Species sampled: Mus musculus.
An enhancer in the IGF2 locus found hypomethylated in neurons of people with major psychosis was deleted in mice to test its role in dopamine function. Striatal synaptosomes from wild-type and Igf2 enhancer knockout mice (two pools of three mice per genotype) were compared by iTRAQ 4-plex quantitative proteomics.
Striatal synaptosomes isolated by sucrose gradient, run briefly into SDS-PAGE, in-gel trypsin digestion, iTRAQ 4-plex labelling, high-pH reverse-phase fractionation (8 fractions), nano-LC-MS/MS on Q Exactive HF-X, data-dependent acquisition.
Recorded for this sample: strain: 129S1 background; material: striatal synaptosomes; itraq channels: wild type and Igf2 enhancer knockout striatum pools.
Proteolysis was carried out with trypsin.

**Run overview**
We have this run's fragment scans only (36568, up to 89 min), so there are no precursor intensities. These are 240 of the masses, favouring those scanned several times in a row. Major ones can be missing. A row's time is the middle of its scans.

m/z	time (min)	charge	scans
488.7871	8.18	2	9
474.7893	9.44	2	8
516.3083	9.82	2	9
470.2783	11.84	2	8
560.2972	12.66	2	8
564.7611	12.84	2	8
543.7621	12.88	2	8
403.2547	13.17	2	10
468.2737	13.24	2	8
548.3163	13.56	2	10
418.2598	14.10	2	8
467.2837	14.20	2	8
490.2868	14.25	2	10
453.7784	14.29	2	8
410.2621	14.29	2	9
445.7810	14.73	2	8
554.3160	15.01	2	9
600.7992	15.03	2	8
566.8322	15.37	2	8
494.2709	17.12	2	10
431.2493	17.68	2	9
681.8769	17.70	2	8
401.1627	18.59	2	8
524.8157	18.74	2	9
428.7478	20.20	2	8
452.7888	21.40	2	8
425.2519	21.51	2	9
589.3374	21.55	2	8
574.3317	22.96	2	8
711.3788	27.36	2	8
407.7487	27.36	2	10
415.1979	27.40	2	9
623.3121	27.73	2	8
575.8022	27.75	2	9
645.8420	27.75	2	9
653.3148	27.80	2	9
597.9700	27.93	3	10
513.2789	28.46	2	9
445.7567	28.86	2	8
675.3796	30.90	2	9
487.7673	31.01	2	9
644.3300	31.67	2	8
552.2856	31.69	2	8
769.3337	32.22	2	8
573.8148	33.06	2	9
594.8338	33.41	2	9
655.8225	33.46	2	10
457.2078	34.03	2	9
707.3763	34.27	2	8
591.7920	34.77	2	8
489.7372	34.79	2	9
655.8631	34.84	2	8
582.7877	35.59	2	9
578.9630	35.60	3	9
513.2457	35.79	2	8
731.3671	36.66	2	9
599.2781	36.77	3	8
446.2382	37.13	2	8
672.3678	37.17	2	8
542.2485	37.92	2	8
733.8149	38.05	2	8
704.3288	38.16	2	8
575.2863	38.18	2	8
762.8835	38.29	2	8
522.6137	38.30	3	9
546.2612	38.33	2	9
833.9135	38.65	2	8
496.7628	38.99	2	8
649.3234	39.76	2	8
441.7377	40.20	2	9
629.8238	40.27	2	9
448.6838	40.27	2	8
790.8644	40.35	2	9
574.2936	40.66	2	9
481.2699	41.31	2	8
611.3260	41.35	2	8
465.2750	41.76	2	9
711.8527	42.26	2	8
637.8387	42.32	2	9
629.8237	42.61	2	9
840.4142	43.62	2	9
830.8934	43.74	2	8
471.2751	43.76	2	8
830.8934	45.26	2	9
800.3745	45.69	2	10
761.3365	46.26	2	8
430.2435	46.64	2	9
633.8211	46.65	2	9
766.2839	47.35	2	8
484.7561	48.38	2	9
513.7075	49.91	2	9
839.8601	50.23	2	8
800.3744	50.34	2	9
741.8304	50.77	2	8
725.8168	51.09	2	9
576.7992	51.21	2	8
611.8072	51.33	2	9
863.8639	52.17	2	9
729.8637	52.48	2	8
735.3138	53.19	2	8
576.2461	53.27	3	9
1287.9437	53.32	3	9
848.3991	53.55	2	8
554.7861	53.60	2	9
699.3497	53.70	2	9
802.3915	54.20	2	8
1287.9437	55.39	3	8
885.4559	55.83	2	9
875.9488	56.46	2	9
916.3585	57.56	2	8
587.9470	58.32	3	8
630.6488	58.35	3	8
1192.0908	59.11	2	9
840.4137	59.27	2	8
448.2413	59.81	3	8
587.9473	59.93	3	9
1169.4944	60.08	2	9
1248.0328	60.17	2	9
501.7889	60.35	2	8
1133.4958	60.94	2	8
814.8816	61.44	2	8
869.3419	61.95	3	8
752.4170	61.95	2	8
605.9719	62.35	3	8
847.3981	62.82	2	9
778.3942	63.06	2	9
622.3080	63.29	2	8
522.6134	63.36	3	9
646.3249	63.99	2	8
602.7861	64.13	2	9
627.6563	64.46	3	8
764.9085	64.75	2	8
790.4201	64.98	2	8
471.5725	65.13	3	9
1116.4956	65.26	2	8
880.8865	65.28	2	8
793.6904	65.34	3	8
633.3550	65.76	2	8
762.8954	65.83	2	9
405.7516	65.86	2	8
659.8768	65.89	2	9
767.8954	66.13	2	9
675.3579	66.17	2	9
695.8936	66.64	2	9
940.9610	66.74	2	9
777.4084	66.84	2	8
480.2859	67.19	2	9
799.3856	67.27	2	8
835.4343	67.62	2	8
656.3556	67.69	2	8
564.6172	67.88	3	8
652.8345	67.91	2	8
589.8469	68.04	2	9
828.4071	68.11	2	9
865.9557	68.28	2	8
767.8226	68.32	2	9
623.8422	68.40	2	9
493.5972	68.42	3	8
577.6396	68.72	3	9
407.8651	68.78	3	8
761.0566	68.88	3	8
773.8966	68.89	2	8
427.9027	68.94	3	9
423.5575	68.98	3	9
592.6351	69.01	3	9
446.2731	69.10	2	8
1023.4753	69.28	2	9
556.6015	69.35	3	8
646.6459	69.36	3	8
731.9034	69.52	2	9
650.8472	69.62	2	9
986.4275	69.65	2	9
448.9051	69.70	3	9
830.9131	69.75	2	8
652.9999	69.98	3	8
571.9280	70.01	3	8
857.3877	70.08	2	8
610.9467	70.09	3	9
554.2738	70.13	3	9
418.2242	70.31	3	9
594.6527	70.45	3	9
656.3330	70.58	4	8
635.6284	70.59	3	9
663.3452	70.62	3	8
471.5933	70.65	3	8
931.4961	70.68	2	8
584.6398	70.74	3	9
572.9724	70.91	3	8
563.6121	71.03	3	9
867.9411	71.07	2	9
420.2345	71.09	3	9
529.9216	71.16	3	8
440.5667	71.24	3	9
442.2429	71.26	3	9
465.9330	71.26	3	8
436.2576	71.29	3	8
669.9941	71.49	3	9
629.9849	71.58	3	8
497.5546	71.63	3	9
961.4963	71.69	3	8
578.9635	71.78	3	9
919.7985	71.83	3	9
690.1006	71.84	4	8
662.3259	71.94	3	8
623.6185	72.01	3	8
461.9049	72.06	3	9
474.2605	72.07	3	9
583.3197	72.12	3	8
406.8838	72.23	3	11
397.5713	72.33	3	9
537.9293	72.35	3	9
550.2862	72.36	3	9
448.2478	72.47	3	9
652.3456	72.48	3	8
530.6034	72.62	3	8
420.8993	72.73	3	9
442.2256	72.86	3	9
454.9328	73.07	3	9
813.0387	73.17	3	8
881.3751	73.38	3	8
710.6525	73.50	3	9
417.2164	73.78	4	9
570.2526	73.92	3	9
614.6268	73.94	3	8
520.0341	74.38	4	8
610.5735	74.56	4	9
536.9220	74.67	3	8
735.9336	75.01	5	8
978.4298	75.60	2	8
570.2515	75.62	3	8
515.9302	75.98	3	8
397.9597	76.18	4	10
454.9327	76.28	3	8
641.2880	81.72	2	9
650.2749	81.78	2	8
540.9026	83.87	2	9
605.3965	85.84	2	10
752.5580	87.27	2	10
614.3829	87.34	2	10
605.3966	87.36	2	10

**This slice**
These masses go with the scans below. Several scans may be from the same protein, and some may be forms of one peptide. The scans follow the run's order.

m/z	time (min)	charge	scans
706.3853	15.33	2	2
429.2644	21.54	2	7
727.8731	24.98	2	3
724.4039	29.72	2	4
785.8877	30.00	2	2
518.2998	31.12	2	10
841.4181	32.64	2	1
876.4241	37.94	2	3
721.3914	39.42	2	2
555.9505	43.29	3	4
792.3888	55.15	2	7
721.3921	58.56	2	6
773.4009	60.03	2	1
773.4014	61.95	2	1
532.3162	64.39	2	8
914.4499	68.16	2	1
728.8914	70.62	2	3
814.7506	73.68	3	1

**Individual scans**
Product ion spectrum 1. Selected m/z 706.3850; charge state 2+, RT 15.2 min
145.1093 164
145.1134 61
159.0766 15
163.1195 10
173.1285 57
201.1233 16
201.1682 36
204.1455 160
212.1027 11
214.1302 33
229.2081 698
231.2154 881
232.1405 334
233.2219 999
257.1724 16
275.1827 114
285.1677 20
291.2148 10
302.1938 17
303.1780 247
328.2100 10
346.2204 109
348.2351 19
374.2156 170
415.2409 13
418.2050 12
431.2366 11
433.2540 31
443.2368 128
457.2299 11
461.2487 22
Putative peptide: unknown

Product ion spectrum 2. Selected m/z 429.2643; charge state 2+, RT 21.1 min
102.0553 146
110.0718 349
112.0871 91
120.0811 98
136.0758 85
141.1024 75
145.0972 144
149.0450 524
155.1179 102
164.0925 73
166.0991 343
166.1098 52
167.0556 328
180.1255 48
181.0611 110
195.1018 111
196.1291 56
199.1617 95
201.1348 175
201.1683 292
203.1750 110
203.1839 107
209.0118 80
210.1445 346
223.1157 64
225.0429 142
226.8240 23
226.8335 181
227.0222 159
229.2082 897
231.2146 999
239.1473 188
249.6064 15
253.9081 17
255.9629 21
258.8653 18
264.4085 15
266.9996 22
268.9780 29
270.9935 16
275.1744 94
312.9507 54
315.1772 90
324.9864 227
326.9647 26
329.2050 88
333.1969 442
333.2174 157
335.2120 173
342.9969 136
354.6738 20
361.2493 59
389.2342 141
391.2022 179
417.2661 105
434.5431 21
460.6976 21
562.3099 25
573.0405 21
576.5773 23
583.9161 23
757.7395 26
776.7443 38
Putative peptide: unassigned

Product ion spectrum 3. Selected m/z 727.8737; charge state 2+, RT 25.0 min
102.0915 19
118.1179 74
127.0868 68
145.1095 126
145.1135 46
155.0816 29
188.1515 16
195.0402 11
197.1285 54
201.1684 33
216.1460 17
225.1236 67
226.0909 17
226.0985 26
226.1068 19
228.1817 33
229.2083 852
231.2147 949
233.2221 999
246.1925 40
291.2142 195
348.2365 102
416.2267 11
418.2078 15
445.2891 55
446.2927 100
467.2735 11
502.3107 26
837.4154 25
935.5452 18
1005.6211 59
Putative peptide: (itraq4)-AAESSAMAATEK(itraq4) [90%]
From: NADH dehydrogenase [ubiquinone] 1 alpha subcomplex subunit 7 (Ndufa7, Q9Z1P6)
Assigned peaks:
| m/z | ion |
|---|---|
| 145.1095 | tag ion |
| 188.1515 | a1 |
| 216.1460 | b1 |
| 291.2142 | y1 |
| 416.2267 | b3 |

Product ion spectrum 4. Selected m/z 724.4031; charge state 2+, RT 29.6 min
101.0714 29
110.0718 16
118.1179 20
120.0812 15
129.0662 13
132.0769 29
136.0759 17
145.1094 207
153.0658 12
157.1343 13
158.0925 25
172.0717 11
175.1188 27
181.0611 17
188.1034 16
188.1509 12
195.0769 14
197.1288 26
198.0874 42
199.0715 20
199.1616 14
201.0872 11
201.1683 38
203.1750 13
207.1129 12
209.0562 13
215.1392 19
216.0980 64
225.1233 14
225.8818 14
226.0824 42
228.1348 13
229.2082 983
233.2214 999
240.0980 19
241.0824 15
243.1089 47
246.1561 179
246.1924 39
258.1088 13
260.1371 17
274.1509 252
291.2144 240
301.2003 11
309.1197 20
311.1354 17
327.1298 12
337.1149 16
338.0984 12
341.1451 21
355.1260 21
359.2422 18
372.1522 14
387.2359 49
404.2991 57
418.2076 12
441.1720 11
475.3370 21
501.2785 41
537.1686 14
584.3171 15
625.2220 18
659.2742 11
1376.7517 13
Putative peptide: (itraq4)-EINTNQEALK(itraq4) [99%]
From: V-type proton ATPase 116 kDa subunit a 1 (Atp6v0a1, Q9Z1G4)
Assigned peaks:
| m/z | ion |
|---|---|
| 101.0714 | imm Q |
| 145.1094 | tag ion |
| 246.1561 | a1 |
| 274.1509 | b1 |
| 291.2144 | y1 |
| 359.2422 | a2 |
| 372.1522 | int. NQE |
| 387.2359 | b2 |
| 404.2991 | y2 |
| 475.3370 | y3 |
| 501.2785 | b3 |
| 584.3171 | b4-H2O |

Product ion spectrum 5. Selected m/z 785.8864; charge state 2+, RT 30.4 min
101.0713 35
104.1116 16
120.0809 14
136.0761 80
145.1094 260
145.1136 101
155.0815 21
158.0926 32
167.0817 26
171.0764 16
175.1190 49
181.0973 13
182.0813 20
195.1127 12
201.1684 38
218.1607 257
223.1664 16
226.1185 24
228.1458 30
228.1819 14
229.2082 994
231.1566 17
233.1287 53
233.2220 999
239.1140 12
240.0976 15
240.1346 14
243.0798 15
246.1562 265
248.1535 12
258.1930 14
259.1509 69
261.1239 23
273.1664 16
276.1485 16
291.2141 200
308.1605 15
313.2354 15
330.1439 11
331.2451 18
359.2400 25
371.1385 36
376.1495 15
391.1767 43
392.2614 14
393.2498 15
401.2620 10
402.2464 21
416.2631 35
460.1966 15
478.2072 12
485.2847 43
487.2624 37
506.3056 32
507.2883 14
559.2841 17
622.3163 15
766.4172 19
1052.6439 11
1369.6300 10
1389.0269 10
Putative peptide: (itraq4)-MDSTEPPYSQK(itraq4) [75%]
From: Elongation factor 1-alpha 1 (Eef1a1, P10126), if the peptide is right
Assigned peaks:
| m/z | ion |
|---|---|
| 101.0713 | imm Q |
| 136.0761 | imm Y |
| 145.1094 | tag ion |
| 248.1535 | a1 |
| 276.1485 | b1 |
| 291.2141 | y1 |
| 391.1767 | b2 |
| 401.2620 | y2-H2O |
| 402.2464 | y2-NH3 |
| 460.1966 | b3-H2O |
| 478.2072 | b3 |
| 506.3056 | y3 |
| 766.4172 | y5 |

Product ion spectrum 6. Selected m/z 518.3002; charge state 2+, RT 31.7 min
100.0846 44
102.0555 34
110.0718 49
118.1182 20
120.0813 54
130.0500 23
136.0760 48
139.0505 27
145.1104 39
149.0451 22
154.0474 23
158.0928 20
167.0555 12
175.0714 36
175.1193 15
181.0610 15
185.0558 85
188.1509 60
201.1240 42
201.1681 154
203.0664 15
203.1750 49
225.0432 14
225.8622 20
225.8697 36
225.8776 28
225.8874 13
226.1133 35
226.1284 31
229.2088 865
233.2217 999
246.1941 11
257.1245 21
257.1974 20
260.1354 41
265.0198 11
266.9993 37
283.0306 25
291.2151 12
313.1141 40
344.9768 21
Putative peptide: unknown

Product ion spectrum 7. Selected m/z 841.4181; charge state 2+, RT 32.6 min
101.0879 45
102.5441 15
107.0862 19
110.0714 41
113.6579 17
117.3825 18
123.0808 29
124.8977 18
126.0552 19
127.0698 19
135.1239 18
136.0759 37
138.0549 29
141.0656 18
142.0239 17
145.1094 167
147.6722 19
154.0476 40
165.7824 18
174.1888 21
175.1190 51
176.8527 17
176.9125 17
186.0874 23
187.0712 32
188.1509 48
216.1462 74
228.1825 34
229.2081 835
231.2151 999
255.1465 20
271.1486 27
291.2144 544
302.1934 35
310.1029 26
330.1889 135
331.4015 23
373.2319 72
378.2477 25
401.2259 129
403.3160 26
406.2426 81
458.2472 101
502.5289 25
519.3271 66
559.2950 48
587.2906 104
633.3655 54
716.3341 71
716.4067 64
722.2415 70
Putative peptide: (itraq4)-ANAGEESVM(ox)NLDK(itraq4) [99%]
From: Succinate dehydrogenase [ubiquinone] flavoprotein subunit, mitochondrial (Sdha, Q8K2B3)
Assigned peaks:
| m/z | ion |
|---|---|
| 145.1094 | tag ion |
| 188.1509 | a1 |
| 216.1462 | b1 |
| 291.2144 | y1 |
| 302.1934 | a2 |
| 330.1889 | b2 |
| 373.2319 | a3 |
| 401.2259 | b3 |
| 406.2426 | y2 |
| 458.2472 | b4 |
| 519.3271 | y3 |
| 559.2950 | a5 |
| 587.2906 | b5 |
| 633.3655 | y4 |
| 716.3341 | b6 |
| 716.4067 | y5-CH4SO |

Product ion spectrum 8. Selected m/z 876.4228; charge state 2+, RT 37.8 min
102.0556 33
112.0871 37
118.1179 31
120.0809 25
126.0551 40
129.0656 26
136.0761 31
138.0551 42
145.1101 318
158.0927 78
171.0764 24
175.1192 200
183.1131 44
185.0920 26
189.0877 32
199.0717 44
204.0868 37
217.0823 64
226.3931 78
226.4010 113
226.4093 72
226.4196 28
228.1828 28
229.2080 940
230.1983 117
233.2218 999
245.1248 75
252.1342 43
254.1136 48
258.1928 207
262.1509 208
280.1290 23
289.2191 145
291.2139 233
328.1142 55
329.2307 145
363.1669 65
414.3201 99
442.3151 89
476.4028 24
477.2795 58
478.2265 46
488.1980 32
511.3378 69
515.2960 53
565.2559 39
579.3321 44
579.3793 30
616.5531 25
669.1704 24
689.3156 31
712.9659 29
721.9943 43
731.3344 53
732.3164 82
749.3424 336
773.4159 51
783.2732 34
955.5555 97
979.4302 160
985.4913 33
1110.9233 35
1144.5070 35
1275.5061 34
Putative peptide: (itraq4)-LALSEDTEPSSSESR [99%]
From: Protein FAM171A2 (Fam171a2, A2A699)
Assigned peaks:
| m/z | ion |
|---|---|
| 102.0556 | imm E |
| 112.0871 | imm R-NH3 |
| 145.1101 | tag ion |
| 158.0927 | y1-NH3 |
| 175.1192 | y1 |
| 230.1983 | a1 |
| 245.1248 | y2-NH3 |
| 258.1928 | b1 |
| 262.1509 | y2 |
| 329.2307 | b2 |
| 414.3201 | a3 |
| 442.3151 | b3 |
| 478.2265 | y4 |
| 488.1980 | int. PSSSE |
| 511.3378 | b4-H2O |
| 565.2559 | y5 |
| 731.3344 | y7-H2O |
| 732.3164 | y7-NH3 |
| 749.3424 | y7 |
| 773.4159 | b6 |
| 979.4302 | y9 |
| 985.4913 | b8-H2O |

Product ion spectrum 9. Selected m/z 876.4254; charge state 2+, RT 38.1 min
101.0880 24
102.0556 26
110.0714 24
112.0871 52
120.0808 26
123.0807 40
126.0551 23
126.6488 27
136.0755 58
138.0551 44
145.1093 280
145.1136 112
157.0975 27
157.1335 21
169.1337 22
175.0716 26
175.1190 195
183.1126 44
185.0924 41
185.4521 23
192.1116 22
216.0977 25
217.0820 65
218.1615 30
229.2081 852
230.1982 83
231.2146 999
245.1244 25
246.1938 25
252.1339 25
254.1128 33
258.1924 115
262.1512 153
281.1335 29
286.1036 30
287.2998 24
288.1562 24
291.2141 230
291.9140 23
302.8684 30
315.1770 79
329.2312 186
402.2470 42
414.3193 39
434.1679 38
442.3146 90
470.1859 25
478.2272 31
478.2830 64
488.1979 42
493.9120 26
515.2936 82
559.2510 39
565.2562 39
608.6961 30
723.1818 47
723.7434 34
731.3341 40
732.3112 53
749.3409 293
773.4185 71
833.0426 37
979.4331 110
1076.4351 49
The same precursor as scan 8 and at about the same time. Shared peaks include scan 8's b3, b6, y1, y2, y4, y5, y7 and y9.
Putative peptide: (itraq4)-LALSEDTEPSSSESR [99%]
From: Protein FAM171A2 (Fam171a2, A2A699)
Assigned peaks:
| m/z | ion |
|---|---|
| 102.0556 | imm E |
| 112.0871 | imm R-NH3 |
| 145.1093 | tag ion |
| 175.1190 | y1 |
| 230.1982 | a1 |
| 245.1244 | y2-NH3 |
| 258.1924 | b1 |
| 262.1512 | y2 |
| 329.2312 | b2 |
| 414.3193 | a3 |
| 442.3146 | b3 |
| 478.2272 | y4 |
| 488.1979 | int. PSSSE |
| 565.2562 | y5 |
| 731.3341 | y7-H2O |
| 732.3112 | y7-NH3 |
| 749.3409 | y7 |
| 773.4185 | b6 |
| 979.4331 | y9 |

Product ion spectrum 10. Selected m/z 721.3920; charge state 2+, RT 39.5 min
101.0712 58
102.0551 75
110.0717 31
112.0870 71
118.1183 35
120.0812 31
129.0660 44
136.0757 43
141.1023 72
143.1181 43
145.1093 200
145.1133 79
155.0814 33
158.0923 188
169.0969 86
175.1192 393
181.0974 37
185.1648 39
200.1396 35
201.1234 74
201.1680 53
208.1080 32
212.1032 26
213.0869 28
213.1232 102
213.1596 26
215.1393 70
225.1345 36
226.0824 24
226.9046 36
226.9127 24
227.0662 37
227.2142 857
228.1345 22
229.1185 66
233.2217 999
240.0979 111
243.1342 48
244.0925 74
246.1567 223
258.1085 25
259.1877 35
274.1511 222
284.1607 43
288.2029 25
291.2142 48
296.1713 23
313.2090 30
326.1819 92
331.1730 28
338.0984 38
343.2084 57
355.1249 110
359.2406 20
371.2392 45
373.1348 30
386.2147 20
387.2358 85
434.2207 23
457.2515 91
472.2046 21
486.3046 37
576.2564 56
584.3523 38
Putative peptide: (itraq4)-ELVEQDIQPAR [99%]
From: Neuroligin-3 (Nlgn3, Q8BYM5)
Assigned peaks:
| m/z | ion |
|---|---|
| 101.0712 | imm Q |
| 102.0551 | imm E |
| 112.0870 | imm R-NH3 |
| 145.1093 | tag ion |
| 158.0923 | y1-NH3 |
| 175.1192 | y1 |
| 246.1567 | y2 |
| 274.1511 | b1 |
| 326.1819 | y3-NH3 |
| 343.2084 | y3 |
| 355.1249 | int. EQD-H2O |
| 359.2406 | a2 |
| 373.1348 | int. EQD |
| 387.2358 | b2 |
| 472.2046 | int. VEQD |
| 486.3046 | b3 |
| 584.3523 | y5 |

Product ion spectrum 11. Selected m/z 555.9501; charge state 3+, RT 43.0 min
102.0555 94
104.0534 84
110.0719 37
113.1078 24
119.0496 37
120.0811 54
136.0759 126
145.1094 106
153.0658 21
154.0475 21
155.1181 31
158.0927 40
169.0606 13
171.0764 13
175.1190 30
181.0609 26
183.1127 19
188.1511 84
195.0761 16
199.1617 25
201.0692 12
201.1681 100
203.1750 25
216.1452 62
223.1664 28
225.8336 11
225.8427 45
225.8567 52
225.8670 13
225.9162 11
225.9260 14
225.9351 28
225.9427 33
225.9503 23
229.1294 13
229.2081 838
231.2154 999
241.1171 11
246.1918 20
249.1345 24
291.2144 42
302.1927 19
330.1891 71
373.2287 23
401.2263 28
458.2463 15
Compared with scan 7, this peptide measures about 15.99 Da lighter. Recurring here: scan 7's b1, b2, b3, b4 and y1.
Putative peptide: (itraq4)-ANAGEESVMNLDK(itraq4) [90%]
From: Succinate dehydrogenase [ubiquinone] flavoprotein subunit, mitochondrial (Sdha, Q8K2B3)
Assigned peaks:
| m/z | ion |
|---|---|
| 102.0555 | imm E |
| 104.0534 | imm M |
| 145.1094 | tag ion |
| 188.1511 | a1 |
| 216.1452 | b1 |
| 291.2144 | y1 |
| 302.1927 | a2 |
| 330.1891 | b2 |
| 373.2287 | a3 |
| 401.2263 | b3 |
| 458.2463 | b4 |

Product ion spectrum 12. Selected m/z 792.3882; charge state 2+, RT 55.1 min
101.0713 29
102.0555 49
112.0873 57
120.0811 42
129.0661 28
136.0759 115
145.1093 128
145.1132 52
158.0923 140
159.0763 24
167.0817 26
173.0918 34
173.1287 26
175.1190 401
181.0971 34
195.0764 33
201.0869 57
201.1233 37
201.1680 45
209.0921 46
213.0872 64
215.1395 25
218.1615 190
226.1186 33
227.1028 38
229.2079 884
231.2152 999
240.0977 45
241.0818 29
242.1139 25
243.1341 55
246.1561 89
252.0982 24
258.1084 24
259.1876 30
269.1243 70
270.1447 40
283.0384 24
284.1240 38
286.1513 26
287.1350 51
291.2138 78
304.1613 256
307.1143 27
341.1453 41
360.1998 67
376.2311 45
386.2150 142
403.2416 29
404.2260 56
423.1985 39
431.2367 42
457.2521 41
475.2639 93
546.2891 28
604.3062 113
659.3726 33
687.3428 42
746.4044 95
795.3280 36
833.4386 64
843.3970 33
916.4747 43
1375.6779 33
Putative peptide: (itraq4)-TGTAEM(ox)SSILEER [99%]
From: ATP synthase F(1) complex subunit alpha, mitochondrial (Atp5f1a, Q03265)
Assigned peaks:
| m/z | ion |
|---|---|
| 102.0555 | imm E |
| 112.0873 | imm R-NH3 |
| 145.1093 | tag ion |
| 158.0923 | y1-NH3 |
| 175.1190 | y1 |
| 218.1615 | a1 |
| 246.1561 | b1 |
| 286.1513 | y2-H2O |
| 287.1350 | y2-NH3 |
| 304.1613 | y2 |
| 376.2311 | a3 |
| 386.2150 | b3-H2O |
| 404.2260 | b3 |
| 457.2521 | b4-H2O |
| 475.2639 | b4 |
| 546.2891 | y4 |
| 604.3062 | b5 |
| 659.3726 | y5 |
| 687.3428 | b6-CH4SO |
| 746.4044 | y6 |
| 833.4386 | y7 |
| 916.4747 | y8-CH4SO |

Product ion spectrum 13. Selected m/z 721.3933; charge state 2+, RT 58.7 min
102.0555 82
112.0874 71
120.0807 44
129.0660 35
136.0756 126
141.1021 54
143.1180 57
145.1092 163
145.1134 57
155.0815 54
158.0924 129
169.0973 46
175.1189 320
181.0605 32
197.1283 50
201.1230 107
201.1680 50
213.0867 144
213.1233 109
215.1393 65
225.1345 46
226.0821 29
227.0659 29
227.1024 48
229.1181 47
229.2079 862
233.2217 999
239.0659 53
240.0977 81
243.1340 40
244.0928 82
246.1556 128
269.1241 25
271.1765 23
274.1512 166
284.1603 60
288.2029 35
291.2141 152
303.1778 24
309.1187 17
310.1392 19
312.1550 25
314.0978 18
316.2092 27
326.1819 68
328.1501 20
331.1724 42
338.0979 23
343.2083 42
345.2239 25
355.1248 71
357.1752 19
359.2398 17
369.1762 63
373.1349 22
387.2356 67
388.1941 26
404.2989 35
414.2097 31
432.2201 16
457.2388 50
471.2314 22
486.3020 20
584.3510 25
The same precursor as scan 10, but 19 min later. Recurring here: scan 10's b1, b2, b3, y1, y2, y3 and y5.
Putative peptide: (itraq4)-ELVEQDIQPAR [99%]
From: Neuroligin-3 (Nlgn3, Q8BYM5)
Assigned peaks:
| m/z | ion |
|---|---|
| 102.0555 | imm E |
| 112.0874 | imm R-NH3 |
| 145.1092 | tag ion |
| 158.0924 | y1-NH3 |
| 175.1189 | y1 |
| 246.1556 | y2 |
| 274.1512 | b1 |
| 326.1819 | y3-NH3 |
| 343.2083 | y3 |
| 359.2398 | a2 |
| 387.2356 | b2 |
| 486.3020 | b3 |
| 584.3510 | y5 |

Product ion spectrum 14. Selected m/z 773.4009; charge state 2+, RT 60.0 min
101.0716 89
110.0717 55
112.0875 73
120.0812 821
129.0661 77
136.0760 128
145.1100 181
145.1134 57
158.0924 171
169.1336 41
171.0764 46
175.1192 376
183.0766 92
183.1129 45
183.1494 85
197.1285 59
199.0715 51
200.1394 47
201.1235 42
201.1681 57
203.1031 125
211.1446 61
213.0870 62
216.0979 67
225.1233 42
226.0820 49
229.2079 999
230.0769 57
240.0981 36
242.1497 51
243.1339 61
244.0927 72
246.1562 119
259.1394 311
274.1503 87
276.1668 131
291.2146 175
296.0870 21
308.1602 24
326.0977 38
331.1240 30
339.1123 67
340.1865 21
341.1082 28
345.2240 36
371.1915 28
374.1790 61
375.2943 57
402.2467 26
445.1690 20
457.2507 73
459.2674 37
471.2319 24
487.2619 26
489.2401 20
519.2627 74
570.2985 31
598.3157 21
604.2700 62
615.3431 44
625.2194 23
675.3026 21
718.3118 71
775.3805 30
Putative peptide: (itraq4)-ENTDNIQLEVAR [99%]
From: Adhesion G protein-coupled receptor L3 (Adgrl3, Q80TS3)
Assigned peaks:
| m/z | ion |
|---|---|
| 101.0716 | imm Q |
| 112.0875 | imm R-NH3 |
| 145.1100 | tag ion |
| 158.0924 | y1-NH3 |
| 175.1192 | y1 |
| 246.1562 | y2 |
| 274.1503 | b1 |
| 345.2240 | y3 |
| 471.2319 | b3-H2O |
| 489.2401 | b3 |
| 604.2700 | b4 |
| 718.3118 | b5 |

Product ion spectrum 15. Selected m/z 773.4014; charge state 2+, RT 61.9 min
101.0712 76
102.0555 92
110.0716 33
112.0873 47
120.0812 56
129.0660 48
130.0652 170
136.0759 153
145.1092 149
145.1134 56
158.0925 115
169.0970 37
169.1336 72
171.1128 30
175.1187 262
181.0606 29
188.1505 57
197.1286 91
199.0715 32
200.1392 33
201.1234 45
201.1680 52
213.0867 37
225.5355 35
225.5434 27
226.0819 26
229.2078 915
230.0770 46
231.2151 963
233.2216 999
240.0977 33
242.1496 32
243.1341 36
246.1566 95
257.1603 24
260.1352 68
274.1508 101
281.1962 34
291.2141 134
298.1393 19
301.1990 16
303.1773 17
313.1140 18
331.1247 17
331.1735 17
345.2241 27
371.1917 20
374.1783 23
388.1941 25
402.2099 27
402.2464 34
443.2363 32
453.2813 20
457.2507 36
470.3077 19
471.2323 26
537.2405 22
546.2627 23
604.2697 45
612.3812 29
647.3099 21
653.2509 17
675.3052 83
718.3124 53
Same precursor as scan 14, but 2 min later. Shared peaks include scan 14's b1, b4, b5, y1, y2 and y3.
Putative peptide: (itraq4)-ENTDNIQLEVAR [90%]
From: Adhesion G protein-coupled receptor L3 (Adgrl3, Q80TS3)
Assigned peaks:
| m/z | ion |
|---|---|
| 101.0712 | imm Q |
| 102.0555 | imm E |
| 112.0873 | imm R-NH3 |
| 145.1092 | tag ion |
| 158.0925 | y1-NH3 |
| 175.1187 | y1 |
| 246.1566 | y2 |
| 274.1508 | b1 |
| 345.2241 | y3 |
| 388.1941 | b2 |
| 471.2323 | b3-H2O |
| 604.2697 | b4 |
| 718.3124 | b5 |

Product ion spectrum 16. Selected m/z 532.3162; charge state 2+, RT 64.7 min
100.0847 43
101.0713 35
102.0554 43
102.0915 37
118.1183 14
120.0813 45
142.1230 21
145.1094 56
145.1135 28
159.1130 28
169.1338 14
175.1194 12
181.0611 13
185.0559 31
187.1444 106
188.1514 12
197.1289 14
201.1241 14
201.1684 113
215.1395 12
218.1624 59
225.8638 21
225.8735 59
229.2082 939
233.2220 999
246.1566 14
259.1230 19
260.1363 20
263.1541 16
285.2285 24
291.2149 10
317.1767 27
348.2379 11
Putative peptide: unknown

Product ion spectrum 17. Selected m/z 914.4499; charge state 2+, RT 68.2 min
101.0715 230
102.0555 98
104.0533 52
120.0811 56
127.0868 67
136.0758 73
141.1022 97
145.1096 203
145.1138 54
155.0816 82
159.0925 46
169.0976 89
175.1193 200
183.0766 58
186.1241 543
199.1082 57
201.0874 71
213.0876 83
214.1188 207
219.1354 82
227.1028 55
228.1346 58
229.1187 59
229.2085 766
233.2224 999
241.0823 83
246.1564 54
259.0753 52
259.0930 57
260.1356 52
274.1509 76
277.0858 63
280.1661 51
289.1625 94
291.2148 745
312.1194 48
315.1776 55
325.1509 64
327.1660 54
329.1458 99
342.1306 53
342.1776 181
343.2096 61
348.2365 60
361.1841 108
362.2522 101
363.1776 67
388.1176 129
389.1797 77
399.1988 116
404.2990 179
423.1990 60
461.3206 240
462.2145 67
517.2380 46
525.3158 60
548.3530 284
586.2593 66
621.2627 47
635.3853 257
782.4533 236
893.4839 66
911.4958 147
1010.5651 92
Putative peptide: NVQAEEM(ox)VEFSSGLK(itraq4) [99%]
From: ATP synthase F(1) complex subunit alpha, mitochondrial (Atp5f1a, Q03265)
Assigned peaks:
| m/z | ion |
|---|---|
| 101.0715 | imm Q |
| 102.0555 | imm E |
| 104.0533 | imm M |
| 120.0811 | imm F |
| 145.1096 | tag ion |
| 186.1241 | a2 |
| 214.1188 | b2 |
| 291.2148 | y1 |
| 325.1509 | b3-NH3 |
| 329.1458 | int. QAE |
| 342.1776 | b3 |
| 404.2990 | y2 |
| 461.3206 | y3 |
| 548.3530 | y4 |
| 635.3853 | y5 |
| 782.4533 | y6 |
| 893.4839 | y7-H2O |
| 911.4958 | y7 |
| 1010.5651 | y8 |

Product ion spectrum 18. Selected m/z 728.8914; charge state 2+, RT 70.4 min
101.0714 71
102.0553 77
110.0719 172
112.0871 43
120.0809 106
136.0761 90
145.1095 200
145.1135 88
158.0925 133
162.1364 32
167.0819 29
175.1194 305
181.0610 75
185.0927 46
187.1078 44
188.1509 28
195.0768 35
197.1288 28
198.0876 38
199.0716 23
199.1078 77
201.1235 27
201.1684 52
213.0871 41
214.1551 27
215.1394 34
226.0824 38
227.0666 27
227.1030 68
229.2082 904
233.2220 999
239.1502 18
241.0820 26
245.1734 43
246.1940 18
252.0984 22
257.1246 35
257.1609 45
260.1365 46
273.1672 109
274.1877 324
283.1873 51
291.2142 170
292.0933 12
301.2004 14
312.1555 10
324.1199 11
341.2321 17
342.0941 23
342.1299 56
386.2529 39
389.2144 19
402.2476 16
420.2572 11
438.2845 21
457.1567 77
Putative peptide: (itraq4)-QLLIDPEDDVR [95%]
From: Cadherin-2 (Cdh2, P15116) (or a close relative)
Assigned peaks:
| m/z | ion |
|---|---|
| 101.0714 | imm Q |
| 102.0553 | imm E |
| 112.0871 | imm R-NH3 |
| 145.1095 | tag ion |
| 158.0925 | y1-NH3 |
| 175.1194 | y1 |
| 245.1734 | a1 |
| 257.1609 | y2-NH3 |
| 273.1672 | b1 |
| 274.1877 | y2 |
| 386.2529 | b2 |
| 389.2144 | y3 |

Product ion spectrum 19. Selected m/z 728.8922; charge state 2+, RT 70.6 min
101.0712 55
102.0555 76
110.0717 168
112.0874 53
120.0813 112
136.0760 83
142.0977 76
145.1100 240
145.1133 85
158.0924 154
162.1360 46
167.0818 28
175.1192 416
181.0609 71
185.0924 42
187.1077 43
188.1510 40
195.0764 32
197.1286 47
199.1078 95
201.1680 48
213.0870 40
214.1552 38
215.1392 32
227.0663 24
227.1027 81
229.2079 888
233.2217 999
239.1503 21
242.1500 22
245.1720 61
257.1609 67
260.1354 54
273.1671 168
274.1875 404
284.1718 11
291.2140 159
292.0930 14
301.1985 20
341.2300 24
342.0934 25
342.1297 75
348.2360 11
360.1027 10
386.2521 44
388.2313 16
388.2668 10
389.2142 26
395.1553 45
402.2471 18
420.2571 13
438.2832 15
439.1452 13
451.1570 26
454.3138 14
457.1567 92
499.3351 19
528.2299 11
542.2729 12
The same precursor as scan 18 and at about the same time. The peaks in common include scan 18's b1, b2, y1, y2 and y3.
Putative peptide: (itraq4)-QLLIDPEDDVR [98%]
From: Cadherin-2 (Cdh2, P15116) (or a close relative)
Assigned peaks:
| m/z | ion |
|---|---|
| 101.0712 | imm Q |
| 102.0555 | imm E |
| 112.0874 | imm R-NH3 |
| 145.1100 | tag ion |
| 158.0924 | y1-NH3 |
| 175.1192 | y1 |
| 245.1720 | a1 |
| 257.1609 | y2-NH3 |
| 273.1671 | b1 |
| 274.1875 | y2 |
| 342.0934 | int. EDD-H2O |
| 342.1297 | int. DPE |
| 360.1027 | int. EDD |
| 386.2521 | b2 |
| 389.2142 | y3 |
| 457.1567 | int. DPED |
| 499.3351 | b3 |

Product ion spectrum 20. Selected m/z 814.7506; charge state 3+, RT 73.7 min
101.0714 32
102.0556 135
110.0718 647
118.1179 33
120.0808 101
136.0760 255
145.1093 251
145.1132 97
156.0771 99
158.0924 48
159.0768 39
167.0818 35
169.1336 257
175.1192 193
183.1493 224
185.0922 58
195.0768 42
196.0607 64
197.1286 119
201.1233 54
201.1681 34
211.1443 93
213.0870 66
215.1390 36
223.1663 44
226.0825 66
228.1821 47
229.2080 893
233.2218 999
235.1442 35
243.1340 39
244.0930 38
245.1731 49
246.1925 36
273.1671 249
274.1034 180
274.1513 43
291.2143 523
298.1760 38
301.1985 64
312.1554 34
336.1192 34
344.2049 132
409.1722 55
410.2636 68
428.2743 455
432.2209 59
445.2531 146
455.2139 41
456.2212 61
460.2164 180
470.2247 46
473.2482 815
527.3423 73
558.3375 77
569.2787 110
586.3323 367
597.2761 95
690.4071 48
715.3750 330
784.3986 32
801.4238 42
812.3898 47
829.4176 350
Putative peptide: (itraq4)-QAEIENPLEDPVTGDYVHK(itraq4) [99%]
From: V-type proton ATPase 116 kDa subunit a 1 (Atp6v0a1, Q9Z1G4)
Assigned peaks:
| m/z | ion |
|---|---|
| 101.0714 | imm Q |
| 102.0556 | imm E |
| 110.0718 | imm H |
| 136.0760 | imm Y |
| 145.1093 | tag ion |
| 159.0768 | int. TG |
| 169.1336 | int. PV-CO |
| 183.1493 | int. PL-CO |
| 185.0922 | int. DP-CO |
| 197.1286 | int. PV |
| 201.1233 | int. VT |
| 211.1443 | int. PL |
| 213.0870 | int. DP |
| 215.1390 | int. EI-CO |
| 226.0825 | int. EN-H2O |
| 243.1340 | int. EI |
| 244.0930 | int. EN |
| 245.1731 | a1 |
| 273.1671 | b1 |
| 274.1034 | int. TGD |
| 291.2143 | y1 |
| 298.1760 | int. PVT |
| 312.1554 | int. DPV |
| 336.1192 | int. GDY |
| 344.2049 | b2 |
| 410.2636 | y2-H2O |
| 428.2743 | y2 |
| 445.2531 | a3 |
| 455.2139 | int. PLED |
| 456.2212 | b3-NH3 |
| 470.2247 | int. PVTGD |
| 473.2482 | b3 |
| 527.3423 | y3 |
| 558.3375 | a4 |
| 586.3323 | b4 |
| 690.4071 | y4 |
| 715.3750 | b5 |
| 801.4238 | a6 |
| 812.3898 | b6-NH3 |
| 829.4176 | b6 |

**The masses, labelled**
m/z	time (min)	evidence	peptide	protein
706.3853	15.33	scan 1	no label	-
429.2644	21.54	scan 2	no label	-
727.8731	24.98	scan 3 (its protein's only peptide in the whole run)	(itraq4)-AAESSAMAATEK(itraq4)	Ndufa7 (rests on one peptide)
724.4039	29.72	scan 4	(itraq4)-EINTNQEALK(itraq4)	Atp6v0a1
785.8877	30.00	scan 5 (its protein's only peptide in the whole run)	(itraq4)-MDSTEPPYSQK(itraq4) (uncertain)	Eef1a1, if the peptide is right (rests on one peptide)
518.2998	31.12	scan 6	no label	-
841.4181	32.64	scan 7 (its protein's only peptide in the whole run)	(itraq4)-ANAGEESVM(ox)NLDK(itraq4)	Sdha (rests on one peptide)
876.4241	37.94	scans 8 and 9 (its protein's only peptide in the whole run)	(itraq4)-LALSEDTEPSSSESR	Fam171a2 (rests on one peptide)
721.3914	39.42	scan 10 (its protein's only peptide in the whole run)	(itraq4)-ELVEQDIQPAR	Nlgn3 (rests on one peptide)
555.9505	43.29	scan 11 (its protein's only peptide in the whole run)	(itraq4)-ANAGEESVMNLDK(itraq4)	Sdha (rests on one peptide)
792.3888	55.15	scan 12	(itraq4)-TGTAEM(ox)SSILEER	Atp5f1a
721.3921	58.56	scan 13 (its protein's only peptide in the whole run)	(itraq4)-ELVEQDIQPAR	Nlgn3 (rests on one peptide)
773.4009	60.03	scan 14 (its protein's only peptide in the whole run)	(itraq4)-ENTDNIQLEVAR	Adgrl3 (rests on one peptide)
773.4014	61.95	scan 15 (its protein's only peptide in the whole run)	(itraq4)-ENTDNIQLEVAR	Adgrl3 (rests on one peptide)
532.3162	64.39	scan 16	no label	-
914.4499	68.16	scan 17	NVQAEEM(ox)VEFSSGLK(itraq4)	Atp5f1a
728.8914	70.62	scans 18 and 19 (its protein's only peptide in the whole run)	(itraq4)-QLLIDPEDDVR	Cdh2 (or a close relative) (rests on one peptide)
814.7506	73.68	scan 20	(itraq4)-QAEIENPLEDPVTGDYVHK(itraq4)	Atp6v0a1

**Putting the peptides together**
- Scans 4 and 20: 2 peptides of V-type proton ATPase 116 kDa subunit a 1 (Atp6v0a1, Q9Z1G4). These scans cover residues 110-119 and 206-224 of its 839 residues.
- Scans 12 and 17: 2 peptides of ATP synthase F(1) complex subunit alpha, mitochondrial (Atp5f1a, Q03265). These scans cover residues 46-58 and 89-103 of its 553 residues.